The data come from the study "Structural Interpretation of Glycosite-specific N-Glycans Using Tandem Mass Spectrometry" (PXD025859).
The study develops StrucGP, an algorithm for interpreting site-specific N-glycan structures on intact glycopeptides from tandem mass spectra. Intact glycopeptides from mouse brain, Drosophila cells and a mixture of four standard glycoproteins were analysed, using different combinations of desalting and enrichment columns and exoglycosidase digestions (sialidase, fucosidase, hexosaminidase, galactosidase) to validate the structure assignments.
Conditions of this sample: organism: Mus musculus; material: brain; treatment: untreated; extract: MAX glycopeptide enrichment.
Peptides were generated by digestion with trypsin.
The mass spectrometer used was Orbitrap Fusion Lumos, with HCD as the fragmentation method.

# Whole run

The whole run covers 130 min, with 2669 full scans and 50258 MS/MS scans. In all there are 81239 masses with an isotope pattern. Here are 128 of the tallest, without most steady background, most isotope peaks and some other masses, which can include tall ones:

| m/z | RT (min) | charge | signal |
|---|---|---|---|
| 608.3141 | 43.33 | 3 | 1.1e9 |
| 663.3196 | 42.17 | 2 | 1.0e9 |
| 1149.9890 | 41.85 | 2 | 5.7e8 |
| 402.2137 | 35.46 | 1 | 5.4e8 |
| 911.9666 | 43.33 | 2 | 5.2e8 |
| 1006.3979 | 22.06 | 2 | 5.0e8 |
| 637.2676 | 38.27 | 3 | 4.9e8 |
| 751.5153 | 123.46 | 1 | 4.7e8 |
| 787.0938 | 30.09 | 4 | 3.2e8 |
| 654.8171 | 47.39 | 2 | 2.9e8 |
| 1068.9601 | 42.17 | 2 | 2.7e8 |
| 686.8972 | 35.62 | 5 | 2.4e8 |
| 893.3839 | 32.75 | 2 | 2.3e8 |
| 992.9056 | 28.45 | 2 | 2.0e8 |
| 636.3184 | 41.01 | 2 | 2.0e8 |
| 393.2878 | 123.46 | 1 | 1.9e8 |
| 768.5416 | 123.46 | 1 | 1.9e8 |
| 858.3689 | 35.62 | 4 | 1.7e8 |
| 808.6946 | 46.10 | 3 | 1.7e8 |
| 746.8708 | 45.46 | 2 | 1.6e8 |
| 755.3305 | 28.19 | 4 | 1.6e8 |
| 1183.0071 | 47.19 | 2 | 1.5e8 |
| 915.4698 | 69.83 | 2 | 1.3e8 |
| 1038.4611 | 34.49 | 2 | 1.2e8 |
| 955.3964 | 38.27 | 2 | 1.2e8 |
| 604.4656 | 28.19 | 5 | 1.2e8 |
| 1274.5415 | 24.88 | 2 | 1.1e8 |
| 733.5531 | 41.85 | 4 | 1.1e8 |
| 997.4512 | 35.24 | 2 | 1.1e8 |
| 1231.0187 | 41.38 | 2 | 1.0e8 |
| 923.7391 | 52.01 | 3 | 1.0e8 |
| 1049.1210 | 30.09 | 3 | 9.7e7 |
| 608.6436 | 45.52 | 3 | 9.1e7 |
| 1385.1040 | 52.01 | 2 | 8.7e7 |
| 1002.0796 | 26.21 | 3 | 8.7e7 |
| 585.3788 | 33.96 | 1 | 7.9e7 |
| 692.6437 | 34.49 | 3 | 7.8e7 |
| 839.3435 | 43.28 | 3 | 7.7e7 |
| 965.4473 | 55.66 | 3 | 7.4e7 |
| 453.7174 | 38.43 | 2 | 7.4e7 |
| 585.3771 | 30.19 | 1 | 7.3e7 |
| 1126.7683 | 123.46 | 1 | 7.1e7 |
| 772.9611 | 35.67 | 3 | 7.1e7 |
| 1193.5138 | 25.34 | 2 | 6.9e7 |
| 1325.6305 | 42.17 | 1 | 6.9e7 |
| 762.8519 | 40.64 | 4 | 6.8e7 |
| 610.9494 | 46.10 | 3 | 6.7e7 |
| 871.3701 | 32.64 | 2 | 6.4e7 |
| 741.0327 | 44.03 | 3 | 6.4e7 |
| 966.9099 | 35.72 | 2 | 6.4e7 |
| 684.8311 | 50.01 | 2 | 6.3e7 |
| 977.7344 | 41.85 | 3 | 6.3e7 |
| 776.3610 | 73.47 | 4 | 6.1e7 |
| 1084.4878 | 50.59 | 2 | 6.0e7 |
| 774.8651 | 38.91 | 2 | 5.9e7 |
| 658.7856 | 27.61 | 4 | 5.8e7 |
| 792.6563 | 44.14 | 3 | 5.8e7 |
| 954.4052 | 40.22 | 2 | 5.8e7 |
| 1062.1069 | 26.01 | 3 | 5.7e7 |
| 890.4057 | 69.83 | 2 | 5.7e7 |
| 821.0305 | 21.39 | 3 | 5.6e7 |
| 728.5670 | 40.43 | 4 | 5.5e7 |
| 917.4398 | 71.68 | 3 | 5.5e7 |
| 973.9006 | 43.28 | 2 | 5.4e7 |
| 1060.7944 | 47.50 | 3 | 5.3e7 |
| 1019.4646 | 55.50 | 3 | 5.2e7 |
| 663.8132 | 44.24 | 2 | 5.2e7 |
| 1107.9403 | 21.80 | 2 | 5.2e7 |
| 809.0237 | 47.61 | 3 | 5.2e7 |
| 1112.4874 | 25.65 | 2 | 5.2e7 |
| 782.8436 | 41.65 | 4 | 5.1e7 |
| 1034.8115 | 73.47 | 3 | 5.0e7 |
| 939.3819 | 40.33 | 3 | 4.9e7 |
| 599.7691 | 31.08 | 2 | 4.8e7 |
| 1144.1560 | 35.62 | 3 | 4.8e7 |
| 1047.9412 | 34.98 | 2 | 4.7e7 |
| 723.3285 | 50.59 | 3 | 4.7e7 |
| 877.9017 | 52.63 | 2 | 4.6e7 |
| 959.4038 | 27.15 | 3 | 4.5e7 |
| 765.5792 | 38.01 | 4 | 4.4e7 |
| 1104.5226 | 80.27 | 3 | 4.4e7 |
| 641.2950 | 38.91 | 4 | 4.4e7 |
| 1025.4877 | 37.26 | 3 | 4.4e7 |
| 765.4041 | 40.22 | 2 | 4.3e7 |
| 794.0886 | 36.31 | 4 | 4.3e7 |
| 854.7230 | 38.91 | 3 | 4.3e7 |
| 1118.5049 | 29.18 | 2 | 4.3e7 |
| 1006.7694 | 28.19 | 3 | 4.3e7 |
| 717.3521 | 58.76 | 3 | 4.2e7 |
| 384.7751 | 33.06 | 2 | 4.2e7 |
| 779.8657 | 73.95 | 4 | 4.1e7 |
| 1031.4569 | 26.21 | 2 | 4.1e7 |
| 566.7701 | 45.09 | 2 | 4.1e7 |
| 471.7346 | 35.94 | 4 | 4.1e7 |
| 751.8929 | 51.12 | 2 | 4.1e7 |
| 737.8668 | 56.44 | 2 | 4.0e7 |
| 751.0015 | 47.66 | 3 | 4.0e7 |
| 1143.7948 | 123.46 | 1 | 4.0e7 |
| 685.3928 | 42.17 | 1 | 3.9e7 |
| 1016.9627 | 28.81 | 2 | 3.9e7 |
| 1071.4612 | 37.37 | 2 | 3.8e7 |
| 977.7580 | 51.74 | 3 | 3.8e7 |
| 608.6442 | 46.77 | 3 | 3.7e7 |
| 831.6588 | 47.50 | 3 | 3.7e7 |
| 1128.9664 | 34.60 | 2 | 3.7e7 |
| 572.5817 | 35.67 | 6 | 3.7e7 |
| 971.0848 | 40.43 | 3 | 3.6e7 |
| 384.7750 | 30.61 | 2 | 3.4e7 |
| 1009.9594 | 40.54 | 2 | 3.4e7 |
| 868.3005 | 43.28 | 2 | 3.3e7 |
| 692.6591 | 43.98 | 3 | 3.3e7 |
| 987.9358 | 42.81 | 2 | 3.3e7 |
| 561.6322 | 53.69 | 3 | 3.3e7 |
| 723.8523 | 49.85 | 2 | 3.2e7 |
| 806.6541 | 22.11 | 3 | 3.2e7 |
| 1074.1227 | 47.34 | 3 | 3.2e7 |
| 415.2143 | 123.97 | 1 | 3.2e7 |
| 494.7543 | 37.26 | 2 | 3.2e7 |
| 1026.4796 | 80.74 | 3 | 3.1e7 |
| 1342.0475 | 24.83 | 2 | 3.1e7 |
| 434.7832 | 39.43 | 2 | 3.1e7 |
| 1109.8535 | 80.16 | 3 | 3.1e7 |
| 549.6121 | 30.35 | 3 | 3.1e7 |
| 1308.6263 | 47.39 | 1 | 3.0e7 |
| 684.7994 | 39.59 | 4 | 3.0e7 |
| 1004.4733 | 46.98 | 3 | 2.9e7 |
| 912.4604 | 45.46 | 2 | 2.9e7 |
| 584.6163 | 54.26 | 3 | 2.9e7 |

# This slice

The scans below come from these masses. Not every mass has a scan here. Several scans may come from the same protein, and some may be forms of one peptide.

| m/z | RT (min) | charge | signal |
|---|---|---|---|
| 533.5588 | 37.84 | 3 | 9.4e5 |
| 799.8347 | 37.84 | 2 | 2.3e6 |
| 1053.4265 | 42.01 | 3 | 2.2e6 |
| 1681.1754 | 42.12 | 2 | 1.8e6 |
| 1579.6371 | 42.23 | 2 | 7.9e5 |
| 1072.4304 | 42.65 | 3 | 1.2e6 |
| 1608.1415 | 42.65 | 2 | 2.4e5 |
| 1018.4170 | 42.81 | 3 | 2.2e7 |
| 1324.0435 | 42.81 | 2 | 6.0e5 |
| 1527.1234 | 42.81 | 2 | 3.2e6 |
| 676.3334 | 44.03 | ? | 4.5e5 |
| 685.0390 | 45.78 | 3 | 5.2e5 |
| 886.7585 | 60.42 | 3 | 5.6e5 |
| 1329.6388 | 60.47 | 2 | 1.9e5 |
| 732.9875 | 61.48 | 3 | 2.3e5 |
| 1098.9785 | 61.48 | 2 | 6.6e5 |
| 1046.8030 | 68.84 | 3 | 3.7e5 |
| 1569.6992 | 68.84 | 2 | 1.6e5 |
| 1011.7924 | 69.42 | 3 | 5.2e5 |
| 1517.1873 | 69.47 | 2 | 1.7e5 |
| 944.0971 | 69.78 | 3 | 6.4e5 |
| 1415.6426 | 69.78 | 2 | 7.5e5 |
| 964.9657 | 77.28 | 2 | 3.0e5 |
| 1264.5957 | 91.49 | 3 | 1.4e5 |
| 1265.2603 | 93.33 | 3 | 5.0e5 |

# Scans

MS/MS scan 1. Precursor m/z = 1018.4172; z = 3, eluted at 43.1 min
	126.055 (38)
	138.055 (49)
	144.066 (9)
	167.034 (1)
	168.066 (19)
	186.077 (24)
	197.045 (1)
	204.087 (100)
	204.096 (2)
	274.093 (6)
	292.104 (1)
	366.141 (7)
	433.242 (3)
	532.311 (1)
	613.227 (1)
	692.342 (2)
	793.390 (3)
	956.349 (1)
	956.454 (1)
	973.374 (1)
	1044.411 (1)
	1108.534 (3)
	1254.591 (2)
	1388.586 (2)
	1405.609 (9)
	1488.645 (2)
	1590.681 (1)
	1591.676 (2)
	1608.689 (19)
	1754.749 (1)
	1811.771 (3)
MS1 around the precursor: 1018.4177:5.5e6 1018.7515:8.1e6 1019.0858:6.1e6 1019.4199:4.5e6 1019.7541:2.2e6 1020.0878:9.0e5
Assignments: 433.242 = y4, 532.311 = y5, 692.342 = y6, 793.390 = y7, 956.454 = y8, 613.227 = b5, 973.374 = b8, 1044.411 = b9, 956.349 = b8-NH3, 138.055 = HexNAc fragment, 144.066 = HexNAc fragment, 168.066 = HexNAc-2H2O, 186.077 = HexNAc-H2O, 204.087 = HexNAc, 366.141 = HexHexNAc, 1405.609 = Y0, 1608.689 = Y1, 1754.749 = Y1+Fuc, 1811.771 = Y2
Best match: DYGNYTC[+57.0215]VATNK plus an N-glycan near 1648 Da; its composition is open - high, 90%
Protein: Opioid-binding protein/cell adhesion molecule (OPCML, P11834, Bos taurus)

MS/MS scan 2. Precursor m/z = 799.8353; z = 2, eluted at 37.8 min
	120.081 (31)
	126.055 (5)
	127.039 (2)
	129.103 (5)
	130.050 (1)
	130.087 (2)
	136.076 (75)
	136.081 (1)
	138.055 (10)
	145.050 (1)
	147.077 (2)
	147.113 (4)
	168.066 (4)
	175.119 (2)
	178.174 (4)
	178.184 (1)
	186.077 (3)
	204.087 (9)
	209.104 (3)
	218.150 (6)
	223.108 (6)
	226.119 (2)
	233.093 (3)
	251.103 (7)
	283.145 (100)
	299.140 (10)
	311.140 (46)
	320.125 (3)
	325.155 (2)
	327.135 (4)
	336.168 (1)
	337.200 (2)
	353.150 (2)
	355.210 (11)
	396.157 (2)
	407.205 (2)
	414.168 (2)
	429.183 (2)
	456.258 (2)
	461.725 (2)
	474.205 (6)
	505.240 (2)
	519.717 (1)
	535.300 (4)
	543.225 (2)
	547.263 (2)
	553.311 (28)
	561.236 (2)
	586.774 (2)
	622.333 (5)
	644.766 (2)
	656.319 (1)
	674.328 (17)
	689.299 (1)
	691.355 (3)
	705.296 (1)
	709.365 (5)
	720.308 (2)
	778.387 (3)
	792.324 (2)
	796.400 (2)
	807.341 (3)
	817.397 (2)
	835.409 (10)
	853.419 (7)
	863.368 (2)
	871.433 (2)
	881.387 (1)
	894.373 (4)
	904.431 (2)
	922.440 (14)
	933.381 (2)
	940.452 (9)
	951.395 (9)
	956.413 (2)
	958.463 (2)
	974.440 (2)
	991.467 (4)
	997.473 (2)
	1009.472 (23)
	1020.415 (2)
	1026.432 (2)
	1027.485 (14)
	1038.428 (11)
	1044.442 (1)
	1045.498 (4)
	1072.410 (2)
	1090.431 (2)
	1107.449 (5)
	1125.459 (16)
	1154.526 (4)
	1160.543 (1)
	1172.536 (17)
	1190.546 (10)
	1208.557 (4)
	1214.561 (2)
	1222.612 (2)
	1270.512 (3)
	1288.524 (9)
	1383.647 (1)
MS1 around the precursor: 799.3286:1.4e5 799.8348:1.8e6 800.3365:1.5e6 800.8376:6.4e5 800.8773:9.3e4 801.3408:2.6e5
Assignments: 147.113 = y1, 218.150 = y2, 355.210 = y3, 456.258 = y4, 553.311 = y5, 720.308 = y6, 807.341 = y7, 894.373 = y8, 951.395 = y9, 1038.428 = y10, 519.717 = y10++, 1125.459 = y11, 1288.524 = y12, 644.766 = y12++, 311.140 = b2, 474.205 = b3, 561.236 = b4, 705.296 = b6, 792.324 = b7, 129.103 = y1-H2O, 130.087 = y1-NH3, 337.200 = y3-H2O, 535.300 = y5-H2O, 622.333 = y6-H3PO4, 709.365 = y7-H3PO4, 796.400 = y8-H3PO4, 853.419 = y9-H3PO4, 933.381 = y9-H2O, 940.452 = y10-H3PO4, 1020.415 = y10-H2O, 1027.485 = y11-H3PO4, 1107.449 = y11-H2O, 1190.546 = y12-H3PO4, 1270.512 = y12-H2O, 543.225 = b4-H2O, 283.145 = a2, 209.104 = int HA, 223.108 = int YS-CO, 233.093 = int YS-H2O, 251.103 = int YS, 299.140 = int YY-CO, 327.135 = int YY, 336.168 = int PTH, 396.157 = int YYS-H2O, 407.205 = int PTHA, 414.168 = int YYS, 120.081 = Imm-F, 136.076 = Imm-Y
Best match: FYYSSGSSS[+79.9663]PTHAK - very high, 99%
Protein: Claudin-11 (Cldn11, Q60771)

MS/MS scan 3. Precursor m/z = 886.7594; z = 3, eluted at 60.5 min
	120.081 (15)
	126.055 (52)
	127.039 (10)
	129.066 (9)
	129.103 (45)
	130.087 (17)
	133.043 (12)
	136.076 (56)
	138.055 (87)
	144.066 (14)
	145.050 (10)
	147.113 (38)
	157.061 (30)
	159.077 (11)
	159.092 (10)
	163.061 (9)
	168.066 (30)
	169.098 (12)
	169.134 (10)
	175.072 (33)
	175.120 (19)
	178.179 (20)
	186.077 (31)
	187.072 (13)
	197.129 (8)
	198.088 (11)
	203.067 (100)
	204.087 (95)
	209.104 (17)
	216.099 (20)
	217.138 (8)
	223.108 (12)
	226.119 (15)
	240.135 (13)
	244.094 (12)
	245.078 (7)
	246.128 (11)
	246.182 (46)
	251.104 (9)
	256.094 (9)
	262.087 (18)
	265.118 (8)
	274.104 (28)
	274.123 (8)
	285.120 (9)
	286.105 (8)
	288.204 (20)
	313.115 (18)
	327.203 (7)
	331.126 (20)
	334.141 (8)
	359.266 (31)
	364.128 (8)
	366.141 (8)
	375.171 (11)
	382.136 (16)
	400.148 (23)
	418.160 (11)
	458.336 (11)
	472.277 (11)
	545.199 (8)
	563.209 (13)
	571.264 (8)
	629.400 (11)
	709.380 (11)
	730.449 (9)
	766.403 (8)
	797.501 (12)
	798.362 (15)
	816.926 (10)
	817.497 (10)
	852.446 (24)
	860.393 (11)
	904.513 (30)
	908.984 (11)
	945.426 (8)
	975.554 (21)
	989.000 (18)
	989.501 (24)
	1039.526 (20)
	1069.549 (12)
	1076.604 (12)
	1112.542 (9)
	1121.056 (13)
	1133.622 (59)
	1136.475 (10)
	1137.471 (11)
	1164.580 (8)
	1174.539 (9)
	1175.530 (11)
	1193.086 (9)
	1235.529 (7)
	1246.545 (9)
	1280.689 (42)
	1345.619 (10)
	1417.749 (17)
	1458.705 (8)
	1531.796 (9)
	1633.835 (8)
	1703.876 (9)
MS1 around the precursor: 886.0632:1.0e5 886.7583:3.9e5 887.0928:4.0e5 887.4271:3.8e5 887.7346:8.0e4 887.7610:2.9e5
Assignments: 147.113 = y1, 246.182 = y2, 359.266 = y3, 458.336 = y4, 629.400 = y6, 730.449 = y7, 904.513 = y9, 975.554 = y10, 1076.604 = y11, 1133.622 = y12, 1280.689 = y13, 1417.749 = y14, 709.380 = y14++, 1531.796 = y15, 766.403 = y15++, 816.926 = y16++, 1703.876 = y17, 852.446 = y17++, 908.984 = y18++, 989.000 = y19++, 1039.526 = y20++, 1121.056 = y21++, 1164.580 = y22++, 1193.086 = y23++, 203.067 = b2, 274.104 = b3, 331.126 = b4, 418.160 = b5, 129.103 = y1-H2O, 130.087 = y1-NH3, 1112.542 = y21-NH3++, 256.094 = b3-H2O, 313.115 = b4-H2O, 400.148 = b5-H2O, 563.209 = b6-H2O, 175.072 = a2, 129.066 = int AG, 159.077 = int GT, 187.072 = int DA, 198.088 = int TN-H2O, 216.099 = int TN, 223.108 = int SY-CO, 244.094 = int DAG, 246.128 = int C[+57.0215]I-CO, 251.104 = int SY, 262.087 = int TC[+57.0215], 265.118 = int YT, 274.123 = int C[+57.0215]I, 327.203 = int NVI, 375.171 = int TC[+57.0215]I, 120.081 = Imm-F, 133.043 = Imm-C(cam), 136.076 = Imm-Y, 989.501 = y19++ 13C
Best match: SDAGSYTC[+57.0215]IATNHFGTASSTGNVIVK - high, 95%; SDAGSYTC[+57.0215]IATNHFGTASSTGNLVVK - very low, 5%
Protein: Contactin-4 (Cntn4, Q69Z26)

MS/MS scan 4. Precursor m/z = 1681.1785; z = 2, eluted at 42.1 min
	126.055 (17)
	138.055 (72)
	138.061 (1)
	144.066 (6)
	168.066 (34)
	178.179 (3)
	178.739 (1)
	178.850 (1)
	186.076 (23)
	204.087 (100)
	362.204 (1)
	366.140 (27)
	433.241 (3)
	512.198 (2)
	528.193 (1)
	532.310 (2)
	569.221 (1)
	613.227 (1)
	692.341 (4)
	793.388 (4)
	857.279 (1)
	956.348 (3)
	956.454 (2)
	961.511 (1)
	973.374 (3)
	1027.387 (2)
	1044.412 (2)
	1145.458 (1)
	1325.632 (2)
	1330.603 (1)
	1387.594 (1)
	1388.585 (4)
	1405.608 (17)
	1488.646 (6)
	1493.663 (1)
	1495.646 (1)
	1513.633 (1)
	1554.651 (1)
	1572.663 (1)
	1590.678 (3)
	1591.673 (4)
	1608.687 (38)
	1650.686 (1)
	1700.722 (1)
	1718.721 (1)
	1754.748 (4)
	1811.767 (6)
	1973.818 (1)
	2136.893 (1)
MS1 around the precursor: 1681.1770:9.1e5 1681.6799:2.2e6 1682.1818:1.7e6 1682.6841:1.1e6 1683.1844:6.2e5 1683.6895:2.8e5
Assignments: 362.204 = y3, 433.241 = y4, 532.310 = y5, 692.341 = y6, 793.388 = y7, 956.454 = y8, 613.227 = b5, 973.374 = b8, 1044.412 = b9, 1145.458 = b10, 857.279 = b7-NH3, 956.348 = b8-NH3, 1027.387 = b9-NH3, 138.055 = HexNAc fragment, 144.066 = HexNAc fragment, 168.066 = HexNAc-2H2O, 186.076 = HexNAc-H2O, 204.087 = HexNAc, 366.140 = HexHexNAc, 512.198 = HexHexNAcFuc, 528.193 = Hex2HexNAc, 1405.608 = Y0, 1608.687 = Y1, 1754.748 = Y1+Fuc, 1811.767 = Y2, 1973.818 = Y3
Best match: DYGNYTC[+57.0215]VATNK with an N-glycan of about 1956 Da, composition not settled - high, 90%
Protein: Opioid-binding protein/cell adhesion molecule (OPCML, P11834, Bos taurus)

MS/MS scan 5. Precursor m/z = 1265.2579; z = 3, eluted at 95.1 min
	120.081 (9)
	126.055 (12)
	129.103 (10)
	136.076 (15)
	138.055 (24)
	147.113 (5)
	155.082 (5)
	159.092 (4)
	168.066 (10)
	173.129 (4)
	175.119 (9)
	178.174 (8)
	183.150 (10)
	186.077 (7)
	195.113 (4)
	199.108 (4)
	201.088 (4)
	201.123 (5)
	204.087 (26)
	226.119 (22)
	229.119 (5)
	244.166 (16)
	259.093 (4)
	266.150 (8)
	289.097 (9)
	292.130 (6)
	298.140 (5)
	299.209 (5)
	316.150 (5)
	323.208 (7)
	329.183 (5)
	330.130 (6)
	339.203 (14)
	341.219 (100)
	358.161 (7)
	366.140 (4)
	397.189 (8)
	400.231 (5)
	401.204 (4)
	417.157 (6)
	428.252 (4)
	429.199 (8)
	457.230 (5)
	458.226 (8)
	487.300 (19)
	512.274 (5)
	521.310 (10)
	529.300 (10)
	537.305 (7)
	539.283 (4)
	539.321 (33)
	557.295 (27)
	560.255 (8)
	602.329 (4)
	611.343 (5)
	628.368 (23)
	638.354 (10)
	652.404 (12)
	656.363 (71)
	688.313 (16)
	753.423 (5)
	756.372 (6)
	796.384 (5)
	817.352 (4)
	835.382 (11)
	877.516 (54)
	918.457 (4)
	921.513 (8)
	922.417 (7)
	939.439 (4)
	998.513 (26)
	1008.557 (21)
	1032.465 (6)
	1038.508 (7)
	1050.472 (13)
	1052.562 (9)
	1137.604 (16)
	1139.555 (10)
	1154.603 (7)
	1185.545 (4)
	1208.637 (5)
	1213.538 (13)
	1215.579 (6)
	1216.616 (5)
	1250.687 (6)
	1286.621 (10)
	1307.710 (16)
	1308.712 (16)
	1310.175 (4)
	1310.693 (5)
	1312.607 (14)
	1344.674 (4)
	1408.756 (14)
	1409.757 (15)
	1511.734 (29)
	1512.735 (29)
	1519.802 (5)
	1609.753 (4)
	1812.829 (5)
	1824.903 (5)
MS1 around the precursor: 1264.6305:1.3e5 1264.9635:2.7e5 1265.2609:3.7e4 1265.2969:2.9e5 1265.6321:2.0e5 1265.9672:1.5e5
Assignments: 175.119 = y1, 487.300 = y5, 602.329 = y6, 1038.508 = y9, 1139.555 = y10, 1286.621 = y11, 1511.734 = y14, 756.372 = y14++, 918.457 = b8, 120.081 = Imm-F, 136.076 = Imm-Y, 1512.735 = y14 13C
Best match: IYEGQVEVN[+0.9840]GGEYNVESIDGQPGAFTC[+57.0215]YLDAGLAR picked at isotope +1 - very low, 35%; IYEGQVEVNGGEYNVESIDGQ[+0.9840]PGAFTC[+57.0215]YLDAGLAR picked at isotope +1 - very low, 20%
Protein: Large ribosomal subunit protein uL18 (Rpl5, P47962), if the peptide is right

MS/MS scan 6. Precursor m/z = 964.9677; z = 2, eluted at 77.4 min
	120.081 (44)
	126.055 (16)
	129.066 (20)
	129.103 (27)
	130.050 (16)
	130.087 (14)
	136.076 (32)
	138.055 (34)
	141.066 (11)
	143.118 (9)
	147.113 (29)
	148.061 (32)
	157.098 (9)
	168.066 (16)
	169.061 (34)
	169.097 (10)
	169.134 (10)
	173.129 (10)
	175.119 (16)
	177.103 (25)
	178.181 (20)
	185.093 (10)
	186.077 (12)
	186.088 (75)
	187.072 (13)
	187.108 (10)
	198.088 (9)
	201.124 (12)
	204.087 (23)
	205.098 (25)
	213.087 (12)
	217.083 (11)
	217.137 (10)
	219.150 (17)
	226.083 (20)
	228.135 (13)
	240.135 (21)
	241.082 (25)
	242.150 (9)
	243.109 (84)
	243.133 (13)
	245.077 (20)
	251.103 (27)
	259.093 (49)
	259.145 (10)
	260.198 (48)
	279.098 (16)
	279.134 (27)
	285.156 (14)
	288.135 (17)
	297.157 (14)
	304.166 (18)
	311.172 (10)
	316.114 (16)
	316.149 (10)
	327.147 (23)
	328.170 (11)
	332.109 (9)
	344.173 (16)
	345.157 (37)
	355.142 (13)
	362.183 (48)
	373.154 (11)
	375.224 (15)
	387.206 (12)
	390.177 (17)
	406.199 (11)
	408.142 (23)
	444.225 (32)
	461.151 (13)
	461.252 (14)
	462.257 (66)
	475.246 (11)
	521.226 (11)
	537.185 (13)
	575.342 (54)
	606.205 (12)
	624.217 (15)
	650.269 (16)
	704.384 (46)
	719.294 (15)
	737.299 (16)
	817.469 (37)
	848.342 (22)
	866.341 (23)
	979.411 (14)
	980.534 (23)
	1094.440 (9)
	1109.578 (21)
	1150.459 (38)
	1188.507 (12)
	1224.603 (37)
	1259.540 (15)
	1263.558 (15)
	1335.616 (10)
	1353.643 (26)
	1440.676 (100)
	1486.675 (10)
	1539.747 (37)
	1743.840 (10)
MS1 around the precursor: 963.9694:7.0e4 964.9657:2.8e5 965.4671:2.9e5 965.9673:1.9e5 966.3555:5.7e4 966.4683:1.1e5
Assignments: 147.113 = y1, 260.198 = y2, 375.224 = y3, 462.257 = y4, 575.342 = y5, 704.384 = y6, 817.469 = y7, 980.534 = y8, 1109.578 = y9, 1224.603 = y10, 1353.643 = y11, 1440.676 = y12, 1539.747 = y13, 1743.840 = y15, 186.088 = b2, 243.109 = b3, 390.177 = b4, 129.103 = y1-H2O, 130.087 = y1-NH3, 169.061 = b2-NH3, 226.083 = b3-NH3, 373.154 = b4-NH3, 1094.440 = b10-H2O, 362.183 = a4, 169.097 = int VS-H2O, 173.129 = int IS-CO, 177.103 = int GF-CO, 187.108 = int VS, 201.124 = int IS, 205.098 = int GF, 217.083 = int SE, 243.133 = int LE, 245.077 = int ED, 304.166 = int GFV, 316.149 = int VSE, 332.109 = int SED, 406.199 = int EYL, 408.142 = int DEY, 461.151 = int SEDE, 521.226 = int DEYL, 537.185 = int EDEY, 120.081 = Imm-F, 136.076 = Imm-Y
Best match: GQGFVSEDEYLEISDIK - very high, 99%
Protein: Opioid-binding protein/cell adhesion molecule (OPCML, P11834, Bos taurus)

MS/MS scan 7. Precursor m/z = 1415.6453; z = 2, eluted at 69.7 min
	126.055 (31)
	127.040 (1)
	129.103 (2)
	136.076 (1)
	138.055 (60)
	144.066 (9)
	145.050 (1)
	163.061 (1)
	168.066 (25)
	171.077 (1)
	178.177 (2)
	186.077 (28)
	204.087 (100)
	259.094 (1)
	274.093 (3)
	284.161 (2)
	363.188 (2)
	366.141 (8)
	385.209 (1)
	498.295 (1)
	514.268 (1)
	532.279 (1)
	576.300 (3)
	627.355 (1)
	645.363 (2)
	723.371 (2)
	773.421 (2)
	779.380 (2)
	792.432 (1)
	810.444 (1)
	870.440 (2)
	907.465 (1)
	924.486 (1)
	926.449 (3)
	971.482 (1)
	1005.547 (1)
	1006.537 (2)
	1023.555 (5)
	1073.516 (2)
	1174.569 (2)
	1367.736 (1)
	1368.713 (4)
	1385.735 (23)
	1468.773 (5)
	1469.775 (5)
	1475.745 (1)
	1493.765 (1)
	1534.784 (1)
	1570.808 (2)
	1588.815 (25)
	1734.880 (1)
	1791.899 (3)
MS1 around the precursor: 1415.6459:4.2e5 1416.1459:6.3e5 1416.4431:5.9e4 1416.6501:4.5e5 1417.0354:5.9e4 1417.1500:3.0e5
Assignments: 363.188 = y3, 576.300 = y5, 723.371 = y6, 870.440 = y7, 971.482 = y8, 810.444 = b7, 924.486 = b8, 1023.555 = b9, 129.103 = y1-H2O, 284.161 = b3-H2O, 498.295 = b5-H2O, 645.363 = b6-H2O, 792.432 = b7-H2O, 907.465 = b8-NH3, 1005.547 = b9-H2O, 1006.537 = b9-NH3, 138.055 = HexNAc fragment, 144.066 = HexNAc fragment, 168.066 = HexNAc-2H2O, 186.077 = HexNAc-H2O, 204.087 = HexNAc, 366.141 = HexHexNAc, 1385.735 = Y0, 1588.815 = Y1, 1734.880 = Y1+Fuc, 1791.899 = Y2
Best match: LSTLTFFN[+1444.5339]VSEK - high, 90%
Protein: Opioid-binding protein/cell adhesion molecule (OPCML, P11834, Bos taurus)

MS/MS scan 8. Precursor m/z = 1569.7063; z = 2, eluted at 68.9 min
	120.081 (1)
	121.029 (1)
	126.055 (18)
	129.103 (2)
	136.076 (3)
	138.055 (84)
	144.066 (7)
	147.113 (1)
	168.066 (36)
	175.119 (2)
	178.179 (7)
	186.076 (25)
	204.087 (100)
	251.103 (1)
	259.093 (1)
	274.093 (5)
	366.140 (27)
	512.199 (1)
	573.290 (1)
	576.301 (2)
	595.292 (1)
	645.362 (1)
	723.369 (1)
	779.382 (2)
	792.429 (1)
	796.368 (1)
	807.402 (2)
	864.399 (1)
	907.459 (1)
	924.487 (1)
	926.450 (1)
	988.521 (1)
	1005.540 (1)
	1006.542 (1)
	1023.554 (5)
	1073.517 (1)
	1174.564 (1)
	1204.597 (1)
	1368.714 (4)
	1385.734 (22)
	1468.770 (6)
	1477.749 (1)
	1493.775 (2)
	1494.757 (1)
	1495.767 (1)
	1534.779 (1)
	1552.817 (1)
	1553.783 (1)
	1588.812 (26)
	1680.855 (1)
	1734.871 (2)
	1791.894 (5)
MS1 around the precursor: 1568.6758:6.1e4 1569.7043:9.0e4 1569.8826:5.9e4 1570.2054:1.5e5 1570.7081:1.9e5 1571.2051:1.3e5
Assignments: 147.113 = y1, 576.301 = y5, 723.369 = y6, 924.487 = b8, 1023.554 = b9, 129.103 = y1-H2O, 645.362 = b6-H2O, 792.429 = b7-H2O, 907.459 = b8-NH3, 1005.540 = b9-H2O, 138.055 = HexNAc fragment, 144.066 = HexNAc fragment, 168.066 = HexNAc-2H2O, 186.076 = HexNAc-H2O, 204.087 = HexNAc, 366.140 = HexHexNAc, 512.199 = HexHexNAcFuc, 1385.734 = Y0, 1588.812 = Y1, 1734.871 = Y1+Fuc, 1791.894 = Y2, 120.081 = Imm-F, 1006.542 = b9-H2O 13C
Best match: LSTLTFFNVSEK with an N-glycan of about 1753 Da, composition not settled - high, 90%
Protein: Opioid-binding protein/cell adhesion molecule (OPCML, P11834, Bos taurus)

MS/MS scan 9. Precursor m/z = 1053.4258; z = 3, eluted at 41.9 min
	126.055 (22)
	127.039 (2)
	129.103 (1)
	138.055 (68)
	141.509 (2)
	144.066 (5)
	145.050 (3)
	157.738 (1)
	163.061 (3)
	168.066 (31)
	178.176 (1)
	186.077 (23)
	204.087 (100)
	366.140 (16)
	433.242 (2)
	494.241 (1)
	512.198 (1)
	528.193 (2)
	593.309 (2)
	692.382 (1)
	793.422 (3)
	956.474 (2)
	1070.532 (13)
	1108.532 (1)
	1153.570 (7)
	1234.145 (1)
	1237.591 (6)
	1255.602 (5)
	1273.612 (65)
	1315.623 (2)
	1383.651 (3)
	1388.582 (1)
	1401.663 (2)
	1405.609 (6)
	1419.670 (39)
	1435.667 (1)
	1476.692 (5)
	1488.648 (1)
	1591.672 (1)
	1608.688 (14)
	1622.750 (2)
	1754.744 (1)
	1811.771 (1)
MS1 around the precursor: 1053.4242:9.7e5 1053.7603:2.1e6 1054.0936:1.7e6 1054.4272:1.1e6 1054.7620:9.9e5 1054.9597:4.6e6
Assignments: none made
Best match: no confident match

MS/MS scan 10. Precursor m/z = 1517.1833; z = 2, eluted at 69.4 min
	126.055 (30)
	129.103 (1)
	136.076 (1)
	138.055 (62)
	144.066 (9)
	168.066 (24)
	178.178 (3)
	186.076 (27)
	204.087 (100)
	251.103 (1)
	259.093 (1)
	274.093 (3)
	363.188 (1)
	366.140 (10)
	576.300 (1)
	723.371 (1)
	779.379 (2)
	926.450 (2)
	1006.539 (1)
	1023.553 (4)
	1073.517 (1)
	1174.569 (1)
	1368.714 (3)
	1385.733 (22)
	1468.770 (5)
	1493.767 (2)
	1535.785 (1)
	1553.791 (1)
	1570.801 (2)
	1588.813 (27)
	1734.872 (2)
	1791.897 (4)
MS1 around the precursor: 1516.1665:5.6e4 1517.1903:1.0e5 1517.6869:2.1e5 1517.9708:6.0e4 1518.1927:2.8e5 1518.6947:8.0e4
Assignments: 363.188 = y3, 576.300 = y5, 723.371 = y6, 1023.553 = b9, 129.103 = y1-H2O, 1006.539 = b9-NH3, 138.055 = HexNAc fragment, 144.066 = HexNAc fragment, 168.066 = HexNAc-2H2O, 186.076 = HexNAc-H2O, 204.087 = HexNAc, 366.140 = HexHexNAc, 1385.733 = Y0, 1588.813 = Y1, 1734.872 = Y1+Fuc, 1791.897 = Y2
Best match: LSTLTFFN[+1647.6132]VSEK - high, 90%
Protein: Opioid-binding protein/cell adhesion molecule (OPCML, P11834, Bos taurus)

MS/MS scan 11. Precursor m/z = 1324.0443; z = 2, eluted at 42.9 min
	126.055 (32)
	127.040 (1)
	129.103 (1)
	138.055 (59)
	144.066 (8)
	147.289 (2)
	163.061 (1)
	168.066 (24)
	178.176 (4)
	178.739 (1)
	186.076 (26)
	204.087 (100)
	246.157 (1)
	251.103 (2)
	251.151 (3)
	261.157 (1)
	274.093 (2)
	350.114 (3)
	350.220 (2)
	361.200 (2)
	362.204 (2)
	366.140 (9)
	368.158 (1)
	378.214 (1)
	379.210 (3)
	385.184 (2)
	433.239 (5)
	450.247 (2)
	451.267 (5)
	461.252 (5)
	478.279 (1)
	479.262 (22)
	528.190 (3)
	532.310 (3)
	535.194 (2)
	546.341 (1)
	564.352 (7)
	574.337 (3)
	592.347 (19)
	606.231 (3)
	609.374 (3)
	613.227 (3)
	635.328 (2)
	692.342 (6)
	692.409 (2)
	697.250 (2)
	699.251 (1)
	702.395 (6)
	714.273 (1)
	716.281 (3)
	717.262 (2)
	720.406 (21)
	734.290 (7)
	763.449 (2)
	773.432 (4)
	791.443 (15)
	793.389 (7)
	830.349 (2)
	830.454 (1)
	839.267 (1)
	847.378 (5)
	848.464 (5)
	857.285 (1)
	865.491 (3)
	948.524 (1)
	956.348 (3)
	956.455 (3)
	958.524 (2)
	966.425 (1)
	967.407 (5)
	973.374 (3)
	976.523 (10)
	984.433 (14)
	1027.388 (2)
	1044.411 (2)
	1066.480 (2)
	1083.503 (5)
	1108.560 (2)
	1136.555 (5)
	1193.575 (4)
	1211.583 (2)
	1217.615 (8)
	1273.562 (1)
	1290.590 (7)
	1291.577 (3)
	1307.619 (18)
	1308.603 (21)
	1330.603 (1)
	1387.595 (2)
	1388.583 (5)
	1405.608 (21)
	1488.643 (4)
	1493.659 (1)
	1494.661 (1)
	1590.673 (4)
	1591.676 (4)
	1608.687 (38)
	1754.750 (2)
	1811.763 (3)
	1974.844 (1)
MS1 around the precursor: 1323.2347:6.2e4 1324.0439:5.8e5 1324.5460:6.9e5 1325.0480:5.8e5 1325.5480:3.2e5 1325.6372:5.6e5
Assignments: 261.157 = y2, 362.204 = y3, 433.239 = y4, 532.310 = y5, 692.342 = y6, 793.389 = y7, 956.455 = y8, 1290.590 = y11, 613.227 = b5, 714.273 = b6, 973.374 = b8, 1044.411 = b9, 129.103 = y1-H2O, 1273.562 = y11-NH3, 697.250 = b6-NH3, 857.285 = b7-NH3, 956.348 = b8-NH3, 1027.388 = b9-NH3, 251.103 = a2, 138.055 = HexNAc fragment, 144.066 = HexNAc fragment, 168.066 = HexNAc-2H2O, 186.076 = HexNAc-H2O, 204.087 = HexNAc, 366.140 = HexHexNAc, 528.190 = Hex2HexNAc, 1405.608 = Y0, 1608.687 = Y1, 1754.750 = Y1+Fuc, 1811.763 = Y2
Best match: DYGNYTC[+57.0215]VATNK carrying about 1241 Da of N-glycan of unsettled composition - high, 90%
Protein: Opioid-binding protein/cell adhesion molecule (OPCML, P11834, Bos taurus)

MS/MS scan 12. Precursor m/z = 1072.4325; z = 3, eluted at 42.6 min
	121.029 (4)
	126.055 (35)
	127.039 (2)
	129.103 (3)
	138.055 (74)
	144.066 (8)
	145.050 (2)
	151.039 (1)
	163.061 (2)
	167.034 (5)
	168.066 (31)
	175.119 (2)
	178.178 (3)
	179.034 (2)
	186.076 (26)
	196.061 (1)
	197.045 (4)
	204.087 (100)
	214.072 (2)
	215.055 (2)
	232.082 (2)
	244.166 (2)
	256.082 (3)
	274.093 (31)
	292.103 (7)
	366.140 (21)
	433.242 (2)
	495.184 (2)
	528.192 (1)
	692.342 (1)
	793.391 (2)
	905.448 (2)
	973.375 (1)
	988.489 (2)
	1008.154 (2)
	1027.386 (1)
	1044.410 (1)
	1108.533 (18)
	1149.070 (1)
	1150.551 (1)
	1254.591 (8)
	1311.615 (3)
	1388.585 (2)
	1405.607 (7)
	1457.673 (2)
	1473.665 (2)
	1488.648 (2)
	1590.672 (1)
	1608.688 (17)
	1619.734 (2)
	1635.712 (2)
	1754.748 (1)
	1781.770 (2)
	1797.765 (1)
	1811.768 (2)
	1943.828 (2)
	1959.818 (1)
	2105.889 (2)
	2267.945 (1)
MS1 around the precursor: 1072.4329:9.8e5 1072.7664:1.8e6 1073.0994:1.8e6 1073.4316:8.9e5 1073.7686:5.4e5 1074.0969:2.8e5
Assignments: 433.242 = y4, 692.342 = y6, 793.391 = y7, 973.375 = b8, 1044.410 = b9, 129.103 = y1-H2O, 1027.386 = b9-NH3, 138.055 = HexNAc fragment, 144.066 = HexNAc fragment, 168.066 = HexNAc-2H2O, 186.076 = HexNAc-H2O, 204.087 = HexNAc, 366.140 = HexHexNAc, 528.192 = Hex2HexNAc, 1405.607 = Y0, 1608.688 = Y1, 1754.748 = Y1+Fuc, 1811.768 = Y2
Best match: DYGNYTC[+57.0215]VATNK with an N-glycan of about 1810 Da, composition not settled - high, 90%
Protein: Opioid-binding protein/cell adhesion molecule (OPCML, P11834, Bos taurus)

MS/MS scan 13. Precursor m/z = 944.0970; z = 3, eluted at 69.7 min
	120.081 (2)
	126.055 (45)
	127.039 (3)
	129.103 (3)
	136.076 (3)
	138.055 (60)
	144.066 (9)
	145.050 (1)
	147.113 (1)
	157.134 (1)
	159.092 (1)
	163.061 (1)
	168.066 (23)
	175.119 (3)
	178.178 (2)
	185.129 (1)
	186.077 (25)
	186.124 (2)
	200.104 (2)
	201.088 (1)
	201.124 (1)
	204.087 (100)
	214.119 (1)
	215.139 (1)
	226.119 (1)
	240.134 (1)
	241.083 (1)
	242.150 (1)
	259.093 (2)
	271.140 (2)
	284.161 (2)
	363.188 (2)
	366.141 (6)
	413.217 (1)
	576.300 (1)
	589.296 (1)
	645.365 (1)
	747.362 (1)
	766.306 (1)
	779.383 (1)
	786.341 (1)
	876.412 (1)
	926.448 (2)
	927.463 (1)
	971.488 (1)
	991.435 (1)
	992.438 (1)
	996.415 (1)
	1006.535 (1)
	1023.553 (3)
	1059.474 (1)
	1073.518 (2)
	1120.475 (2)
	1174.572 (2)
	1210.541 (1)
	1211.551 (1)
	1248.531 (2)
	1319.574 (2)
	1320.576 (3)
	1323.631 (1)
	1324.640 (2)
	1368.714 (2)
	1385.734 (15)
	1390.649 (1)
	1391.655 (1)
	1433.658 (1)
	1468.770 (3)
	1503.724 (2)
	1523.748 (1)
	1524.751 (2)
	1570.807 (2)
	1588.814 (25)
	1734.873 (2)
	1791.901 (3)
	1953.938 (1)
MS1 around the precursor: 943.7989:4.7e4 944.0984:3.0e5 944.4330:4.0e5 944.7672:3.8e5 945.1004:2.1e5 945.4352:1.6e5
Assignments: 147.113 = y1, 363.188 = y3, 576.300 = y5, 971.488 = y8, 201.124 = b2, 1023.553 = b9, 129.103 = y1-H2O, 284.161 = b3-H2O, 645.365 = b6-H2O, 1006.535 = b9-NH3, 138.055 = HexNAc fragment, 144.066 = HexNAc fragment, 168.066 = HexNAc-2H2O, 186.077 = HexNAc-H2O, 204.087 = HexNAc, 366.141 = HexHexNAc, 1385.734 = Y0, 1588.814 = Y1, 1734.873 = Y1+Fuc, 1791.901 = Y2, 1953.938 = Y3, 186.124 = int NV-CO, 214.119 = int NV, 215.139 = int TL, 120.081 = Imm-F
Best match: LSTLTFFN[+1444.5339]VSEK - high, 90%
Protein: Opioid-binding protein/cell adhesion molecule (OPCML, P11834, Bos taurus)

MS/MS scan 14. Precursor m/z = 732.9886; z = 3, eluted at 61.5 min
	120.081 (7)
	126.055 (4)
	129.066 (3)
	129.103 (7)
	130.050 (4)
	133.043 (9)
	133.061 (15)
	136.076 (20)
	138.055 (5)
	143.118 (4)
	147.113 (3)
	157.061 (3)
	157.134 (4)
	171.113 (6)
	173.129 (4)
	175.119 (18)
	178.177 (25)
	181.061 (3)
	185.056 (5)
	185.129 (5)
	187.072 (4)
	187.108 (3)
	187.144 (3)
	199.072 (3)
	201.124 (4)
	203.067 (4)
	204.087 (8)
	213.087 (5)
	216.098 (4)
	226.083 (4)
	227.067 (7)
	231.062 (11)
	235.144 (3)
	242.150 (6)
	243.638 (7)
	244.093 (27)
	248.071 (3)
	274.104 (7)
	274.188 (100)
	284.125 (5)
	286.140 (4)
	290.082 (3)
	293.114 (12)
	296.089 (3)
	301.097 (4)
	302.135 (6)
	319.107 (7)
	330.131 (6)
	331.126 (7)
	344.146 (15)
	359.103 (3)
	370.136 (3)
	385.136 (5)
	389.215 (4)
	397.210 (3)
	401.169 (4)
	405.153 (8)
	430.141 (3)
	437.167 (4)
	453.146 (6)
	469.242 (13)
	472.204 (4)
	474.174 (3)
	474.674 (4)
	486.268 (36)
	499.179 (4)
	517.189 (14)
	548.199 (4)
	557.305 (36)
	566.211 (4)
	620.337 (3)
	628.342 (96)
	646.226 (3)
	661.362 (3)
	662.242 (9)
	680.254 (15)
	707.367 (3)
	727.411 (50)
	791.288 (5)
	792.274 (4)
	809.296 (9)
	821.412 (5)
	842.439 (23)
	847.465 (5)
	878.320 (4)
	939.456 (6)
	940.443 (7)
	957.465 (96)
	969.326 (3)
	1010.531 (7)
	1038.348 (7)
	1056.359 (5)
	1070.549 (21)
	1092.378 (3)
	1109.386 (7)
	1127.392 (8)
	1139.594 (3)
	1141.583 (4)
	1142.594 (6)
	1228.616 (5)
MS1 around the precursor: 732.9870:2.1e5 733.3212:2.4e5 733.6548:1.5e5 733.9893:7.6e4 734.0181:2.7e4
Assignments: 175.119 = y1, 274.188 = y2, 389.215 = y3, 486.268 = y4, 243.638 = y4++, 557.305 = y5, 628.342 = y6, 727.411 = y7, 842.439 = y8, 957.465 = y9, 1070.549 = y10, 1141.583 = y11, 1228.616 = y12, 244.093 = b2, 331.126 = b3, 517.189 = b5, 680.254 = b6, 809.296 = b7, 969.326 = b8, 1056.359 = b9, 1127.392 = b10, 469.242 = y4-NH3, 939.456 = y9-H2O, 940.443 = y9-NH3, 226.083 = b2-H2O, 227.067 = b2-NH3, 370.136 = b4-H2O, 499.179 = b5-H2O, 662.242 = b6-H2O, 791.288 = b7-H2O, 792.274 = b7-NH3, 1038.348 = b9-H2O, 1109.386 = b10-H2O, 216.098 = a2, 143.118 = int VA-CO, 157.134 = int AL-CO, 171.113 = int VA, 185.129 = int AL, 187.072 = int GE, 203.067 = int N[+0.9840]D-CO, 213.087 = int PD, 231.062 = int N[+0.9840]D, 242.150 = int VAA, 248.071 = int C[+57.0215]S, 274.104 = int SGE, 284.125 = int APD, 286.140 = int DVA, 290.082 = int EC[+57.0215], 293.114 = int EY, 301.097 = int C[+57.0215]SA-H2O, 319.107 = int C[+57.0215]SA, 330.131 = int N[+0.9840]DV, 344.146 = int LN[+0.9840]D, 401.169 = int N[+0.9840]DVA, 437.167 = int SGEY, 453.146 = int YEC[+57.0215], 133.043 = Imm-C(cam), 136.076 = Imm-Y, 1142.594 = y11 13C
Best match: DQSGEYEC[+57.0215]SALN[+0.9840]DVAAPDVR - very high, 99%
Protein: Opioid-binding protein/cell adhesion molecule (OPCML, P11834, Bos taurus)

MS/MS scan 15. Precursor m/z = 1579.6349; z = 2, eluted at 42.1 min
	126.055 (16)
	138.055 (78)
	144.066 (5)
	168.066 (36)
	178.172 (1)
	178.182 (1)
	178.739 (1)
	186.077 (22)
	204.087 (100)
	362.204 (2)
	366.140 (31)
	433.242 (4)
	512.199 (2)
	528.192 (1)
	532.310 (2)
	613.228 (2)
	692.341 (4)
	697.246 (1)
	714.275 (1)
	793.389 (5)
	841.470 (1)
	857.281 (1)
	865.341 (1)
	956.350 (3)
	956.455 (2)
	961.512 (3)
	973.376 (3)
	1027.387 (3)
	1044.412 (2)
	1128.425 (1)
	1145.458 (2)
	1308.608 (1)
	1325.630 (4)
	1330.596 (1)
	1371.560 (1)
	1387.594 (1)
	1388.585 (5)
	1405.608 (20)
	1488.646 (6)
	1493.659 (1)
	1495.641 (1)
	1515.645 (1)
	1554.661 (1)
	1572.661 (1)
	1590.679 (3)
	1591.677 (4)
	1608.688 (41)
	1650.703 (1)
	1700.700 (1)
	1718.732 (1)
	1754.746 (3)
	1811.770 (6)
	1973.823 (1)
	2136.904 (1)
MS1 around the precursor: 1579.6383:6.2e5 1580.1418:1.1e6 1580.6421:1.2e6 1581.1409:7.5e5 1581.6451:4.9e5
Assignments: 362.204 = y3, 433.242 = y4, 532.310 = y5, 692.341 = y6, 793.389 = y7, 956.455 = y8, 613.228 = b5, 714.275 = b6, 973.376 = b8, 1044.412 = b9, 1145.458 = b10, 697.246 = b6-NH3, 857.281 = b7-NH3, 956.350 = b8-NH3, 1027.387 = b9-NH3, 1128.425 = b10-NH3, 138.055 = HexNAc fragment, 144.066 = HexNAc fragment, 168.066 = HexNAc-2H2O, 186.077 = HexNAc-H2O, 204.087 = HexNAc, 366.140 = HexHexNAc, 512.199 = HexHexNAcFuc, 528.192 = Hex2HexNAc, 1405.608 = Y0, 1608.688 = Y1, 1754.746 = Y1+Fuc, 1811.770 = Y2, 1973.823 = Y3
Best match: DYGNYTC[+57.0215]VATNK plus an N-glycan near 1753 Da; its composition is open - high, 90%
Protein: Opioid-binding protein/cell adhesion molecule (OPCML, P11834, Bos taurus)

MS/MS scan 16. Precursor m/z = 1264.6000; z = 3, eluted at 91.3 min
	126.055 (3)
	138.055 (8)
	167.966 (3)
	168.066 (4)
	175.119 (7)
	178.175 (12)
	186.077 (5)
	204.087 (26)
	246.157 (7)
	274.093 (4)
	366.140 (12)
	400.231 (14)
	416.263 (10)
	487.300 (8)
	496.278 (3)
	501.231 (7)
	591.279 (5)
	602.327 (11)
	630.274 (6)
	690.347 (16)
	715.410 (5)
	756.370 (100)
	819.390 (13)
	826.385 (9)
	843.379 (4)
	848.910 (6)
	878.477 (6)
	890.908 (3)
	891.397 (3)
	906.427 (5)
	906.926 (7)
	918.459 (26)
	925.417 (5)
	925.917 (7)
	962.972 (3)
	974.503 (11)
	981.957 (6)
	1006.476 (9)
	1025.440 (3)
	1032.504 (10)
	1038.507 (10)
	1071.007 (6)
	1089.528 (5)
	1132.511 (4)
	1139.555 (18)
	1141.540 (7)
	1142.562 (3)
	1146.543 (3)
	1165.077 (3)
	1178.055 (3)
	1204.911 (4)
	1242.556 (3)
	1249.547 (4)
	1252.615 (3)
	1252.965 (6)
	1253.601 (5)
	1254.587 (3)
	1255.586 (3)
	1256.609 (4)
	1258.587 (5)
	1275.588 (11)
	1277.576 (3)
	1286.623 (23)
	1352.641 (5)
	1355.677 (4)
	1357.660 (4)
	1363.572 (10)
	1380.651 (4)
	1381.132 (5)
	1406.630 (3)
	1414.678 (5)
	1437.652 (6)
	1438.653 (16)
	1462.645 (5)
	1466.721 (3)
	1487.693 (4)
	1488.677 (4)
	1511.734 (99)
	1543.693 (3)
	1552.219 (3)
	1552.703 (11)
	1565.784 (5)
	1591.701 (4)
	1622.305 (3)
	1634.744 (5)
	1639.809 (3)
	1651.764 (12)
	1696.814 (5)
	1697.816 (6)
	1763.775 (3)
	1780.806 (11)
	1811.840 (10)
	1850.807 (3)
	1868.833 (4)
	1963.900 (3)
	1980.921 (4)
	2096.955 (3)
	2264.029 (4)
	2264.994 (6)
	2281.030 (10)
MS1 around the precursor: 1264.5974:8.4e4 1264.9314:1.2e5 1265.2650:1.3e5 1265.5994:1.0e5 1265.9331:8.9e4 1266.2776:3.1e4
Assignments: 175.119 = y1, 246.157 = y2, 416.263 = y4, 487.300 = y5, 602.327 = y6, 715.410 = y7, 878.477 = y8, 1038.507 = y9, 1139.555 = y10, 1286.623 = y11, 1357.660 = y12, 1414.678 = y13, 1511.734 = y14, 756.370 = y14++, 1696.814 = y16, 848.910 = y16++, 1811.840 = y17, 906.427 = y17++, 962.972 = y18++, 1006.476 = y19++, 1071.007 = y20++, 1437.652 = y27++, 591.279 = b5, 690.347 = b6, 819.390 = b7, 918.459 = b8, 1032.504 = b9, 1089.528 = b10, 1146.543 = b11, 1275.588 = b12, 1438.653 = b13, 1552.703 = b14, 1651.764 = b15, 1780.806 = b16, 1980.921 = b18, 2281.030 = b21, 1634.744 = b15-NH3, 1763.775 = b16-NH3, 1850.807 = b17-NH3, 1963.900 = b18-NH3, 1258.587 = parent-H2O+++, 906.926 = y17++ 13C, 1697.816 = y16 13C
Best match: IYEGQVEVNGGEYNVESIDGQPGAFTC[+57.0215]YLDAGLAR - very high, 99%
Protein: Large ribosomal subunit protein uL18 (Rpl5, P47962)

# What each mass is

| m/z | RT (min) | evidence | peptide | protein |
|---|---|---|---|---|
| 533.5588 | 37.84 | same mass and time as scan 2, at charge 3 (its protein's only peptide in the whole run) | FYYSSGSSS[+79.9663]PTHAK | Cldn11 (rests on one peptide) |
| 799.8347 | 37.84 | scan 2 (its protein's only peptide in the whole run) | FYYSSGSSS[+79.9663]PTHAK | Cldn11 (rests on one peptide) |
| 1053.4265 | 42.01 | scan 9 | not assigned | - |
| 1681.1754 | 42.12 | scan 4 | DYGNYTC[+57.0215]VATNK plus an N-glycan near 1956 Da; its composition is open | OPCML |
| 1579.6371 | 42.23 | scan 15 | DYGNYTC[+57.0215]VATNK, glycosylated (about 1753 Da of glycan, composition uncertain) | OPCML |
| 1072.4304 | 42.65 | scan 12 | DYGNYTC[+57.0215]VATNK with an N-glycan of about 1810 Da, composition not settled | OPCML |
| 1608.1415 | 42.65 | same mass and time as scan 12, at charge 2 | DYGNYTC[+57.0215]VATNK, glycosylated (about 1810 Da of glycan, composition uncertain) | OPCML |
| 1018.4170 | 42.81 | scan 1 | DYGNYTC[+57.0215]VATNK carrying about 1648 Da of N-glycan of unsettled composition | OPCML |
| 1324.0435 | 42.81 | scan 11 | DYGNYTC[+57.0215]VATNK, glycosylated (about 1241 Da of glycan, composition uncertain) | OPCML |
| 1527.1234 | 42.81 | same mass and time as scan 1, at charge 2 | DYGNYTC[+57.0215]VATNK, glycosylated (about 1648 Da of glycan, composition uncertain) | OPCML |
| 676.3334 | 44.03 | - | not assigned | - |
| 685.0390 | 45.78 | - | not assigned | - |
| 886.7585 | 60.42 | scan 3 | SDAGSYTC[+57.0215]IATNHFGTASSTGNVIVK | Cntn4 |
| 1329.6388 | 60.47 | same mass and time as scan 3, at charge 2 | SDAGSYTC[+57.0215]IATNHFGTASSTGNVIVK | Cntn4 |
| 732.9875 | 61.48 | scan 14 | DQSGEYEC[+57.0215]SALN[+0.9840]DVAAPDVR | OPCML |
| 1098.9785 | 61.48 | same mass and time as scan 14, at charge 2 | DQSGEYEC[+57.0215]SALN[+0.9840]DVAAPDVR | OPCML |
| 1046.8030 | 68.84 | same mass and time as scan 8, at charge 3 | LSTLTFFNVSEK, glycosylated (about 1753 Da of glycan, composition uncertain) | OPCML |
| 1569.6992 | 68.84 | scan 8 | LSTLTFFNVSEK carrying about 1753 Da of N-glycan of unsettled composition | OPCML |
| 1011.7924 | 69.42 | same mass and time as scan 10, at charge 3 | LSTLTFFN[+1647.6132]VSEK | OPCML |
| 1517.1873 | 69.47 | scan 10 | LSTLTFFN[+1647.6132]VSEK | OPCML |
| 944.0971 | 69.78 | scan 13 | LSTLTFFN[+1444.5339]VSEK | OPCML |
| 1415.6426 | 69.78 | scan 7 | LSTLTFFN[+1444.5339]VSEK | OPCML |
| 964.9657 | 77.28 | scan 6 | GQGFVSEDEYLEISDIK | OPCML |
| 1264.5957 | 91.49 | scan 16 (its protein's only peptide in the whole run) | IYEGQVEVNGGEYNVESIDGQPGAFTC[+57.0215]YLDAGLAR | Rpl5 (rests on one peptide) |
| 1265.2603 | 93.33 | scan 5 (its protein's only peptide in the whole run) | IYEGQVEVN[+0.9840]GGEYNVESIDGQPGAFTC[+57.0215]YLDAGLAR picked at isotope +1 (only a guess) | Rpl5, if the peptide is right (rests on one peptide) |

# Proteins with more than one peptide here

- Scans 1, 4, 6, 7, 8, 10, 11, 12, 13, 14 and 15: 4 peptides of Opioid-binding protein/cell adhesion molecule (OPCML, P11834, Bos taurus). These scans cover residues 177-193, 195-214 and 278-301 of its 345 residues.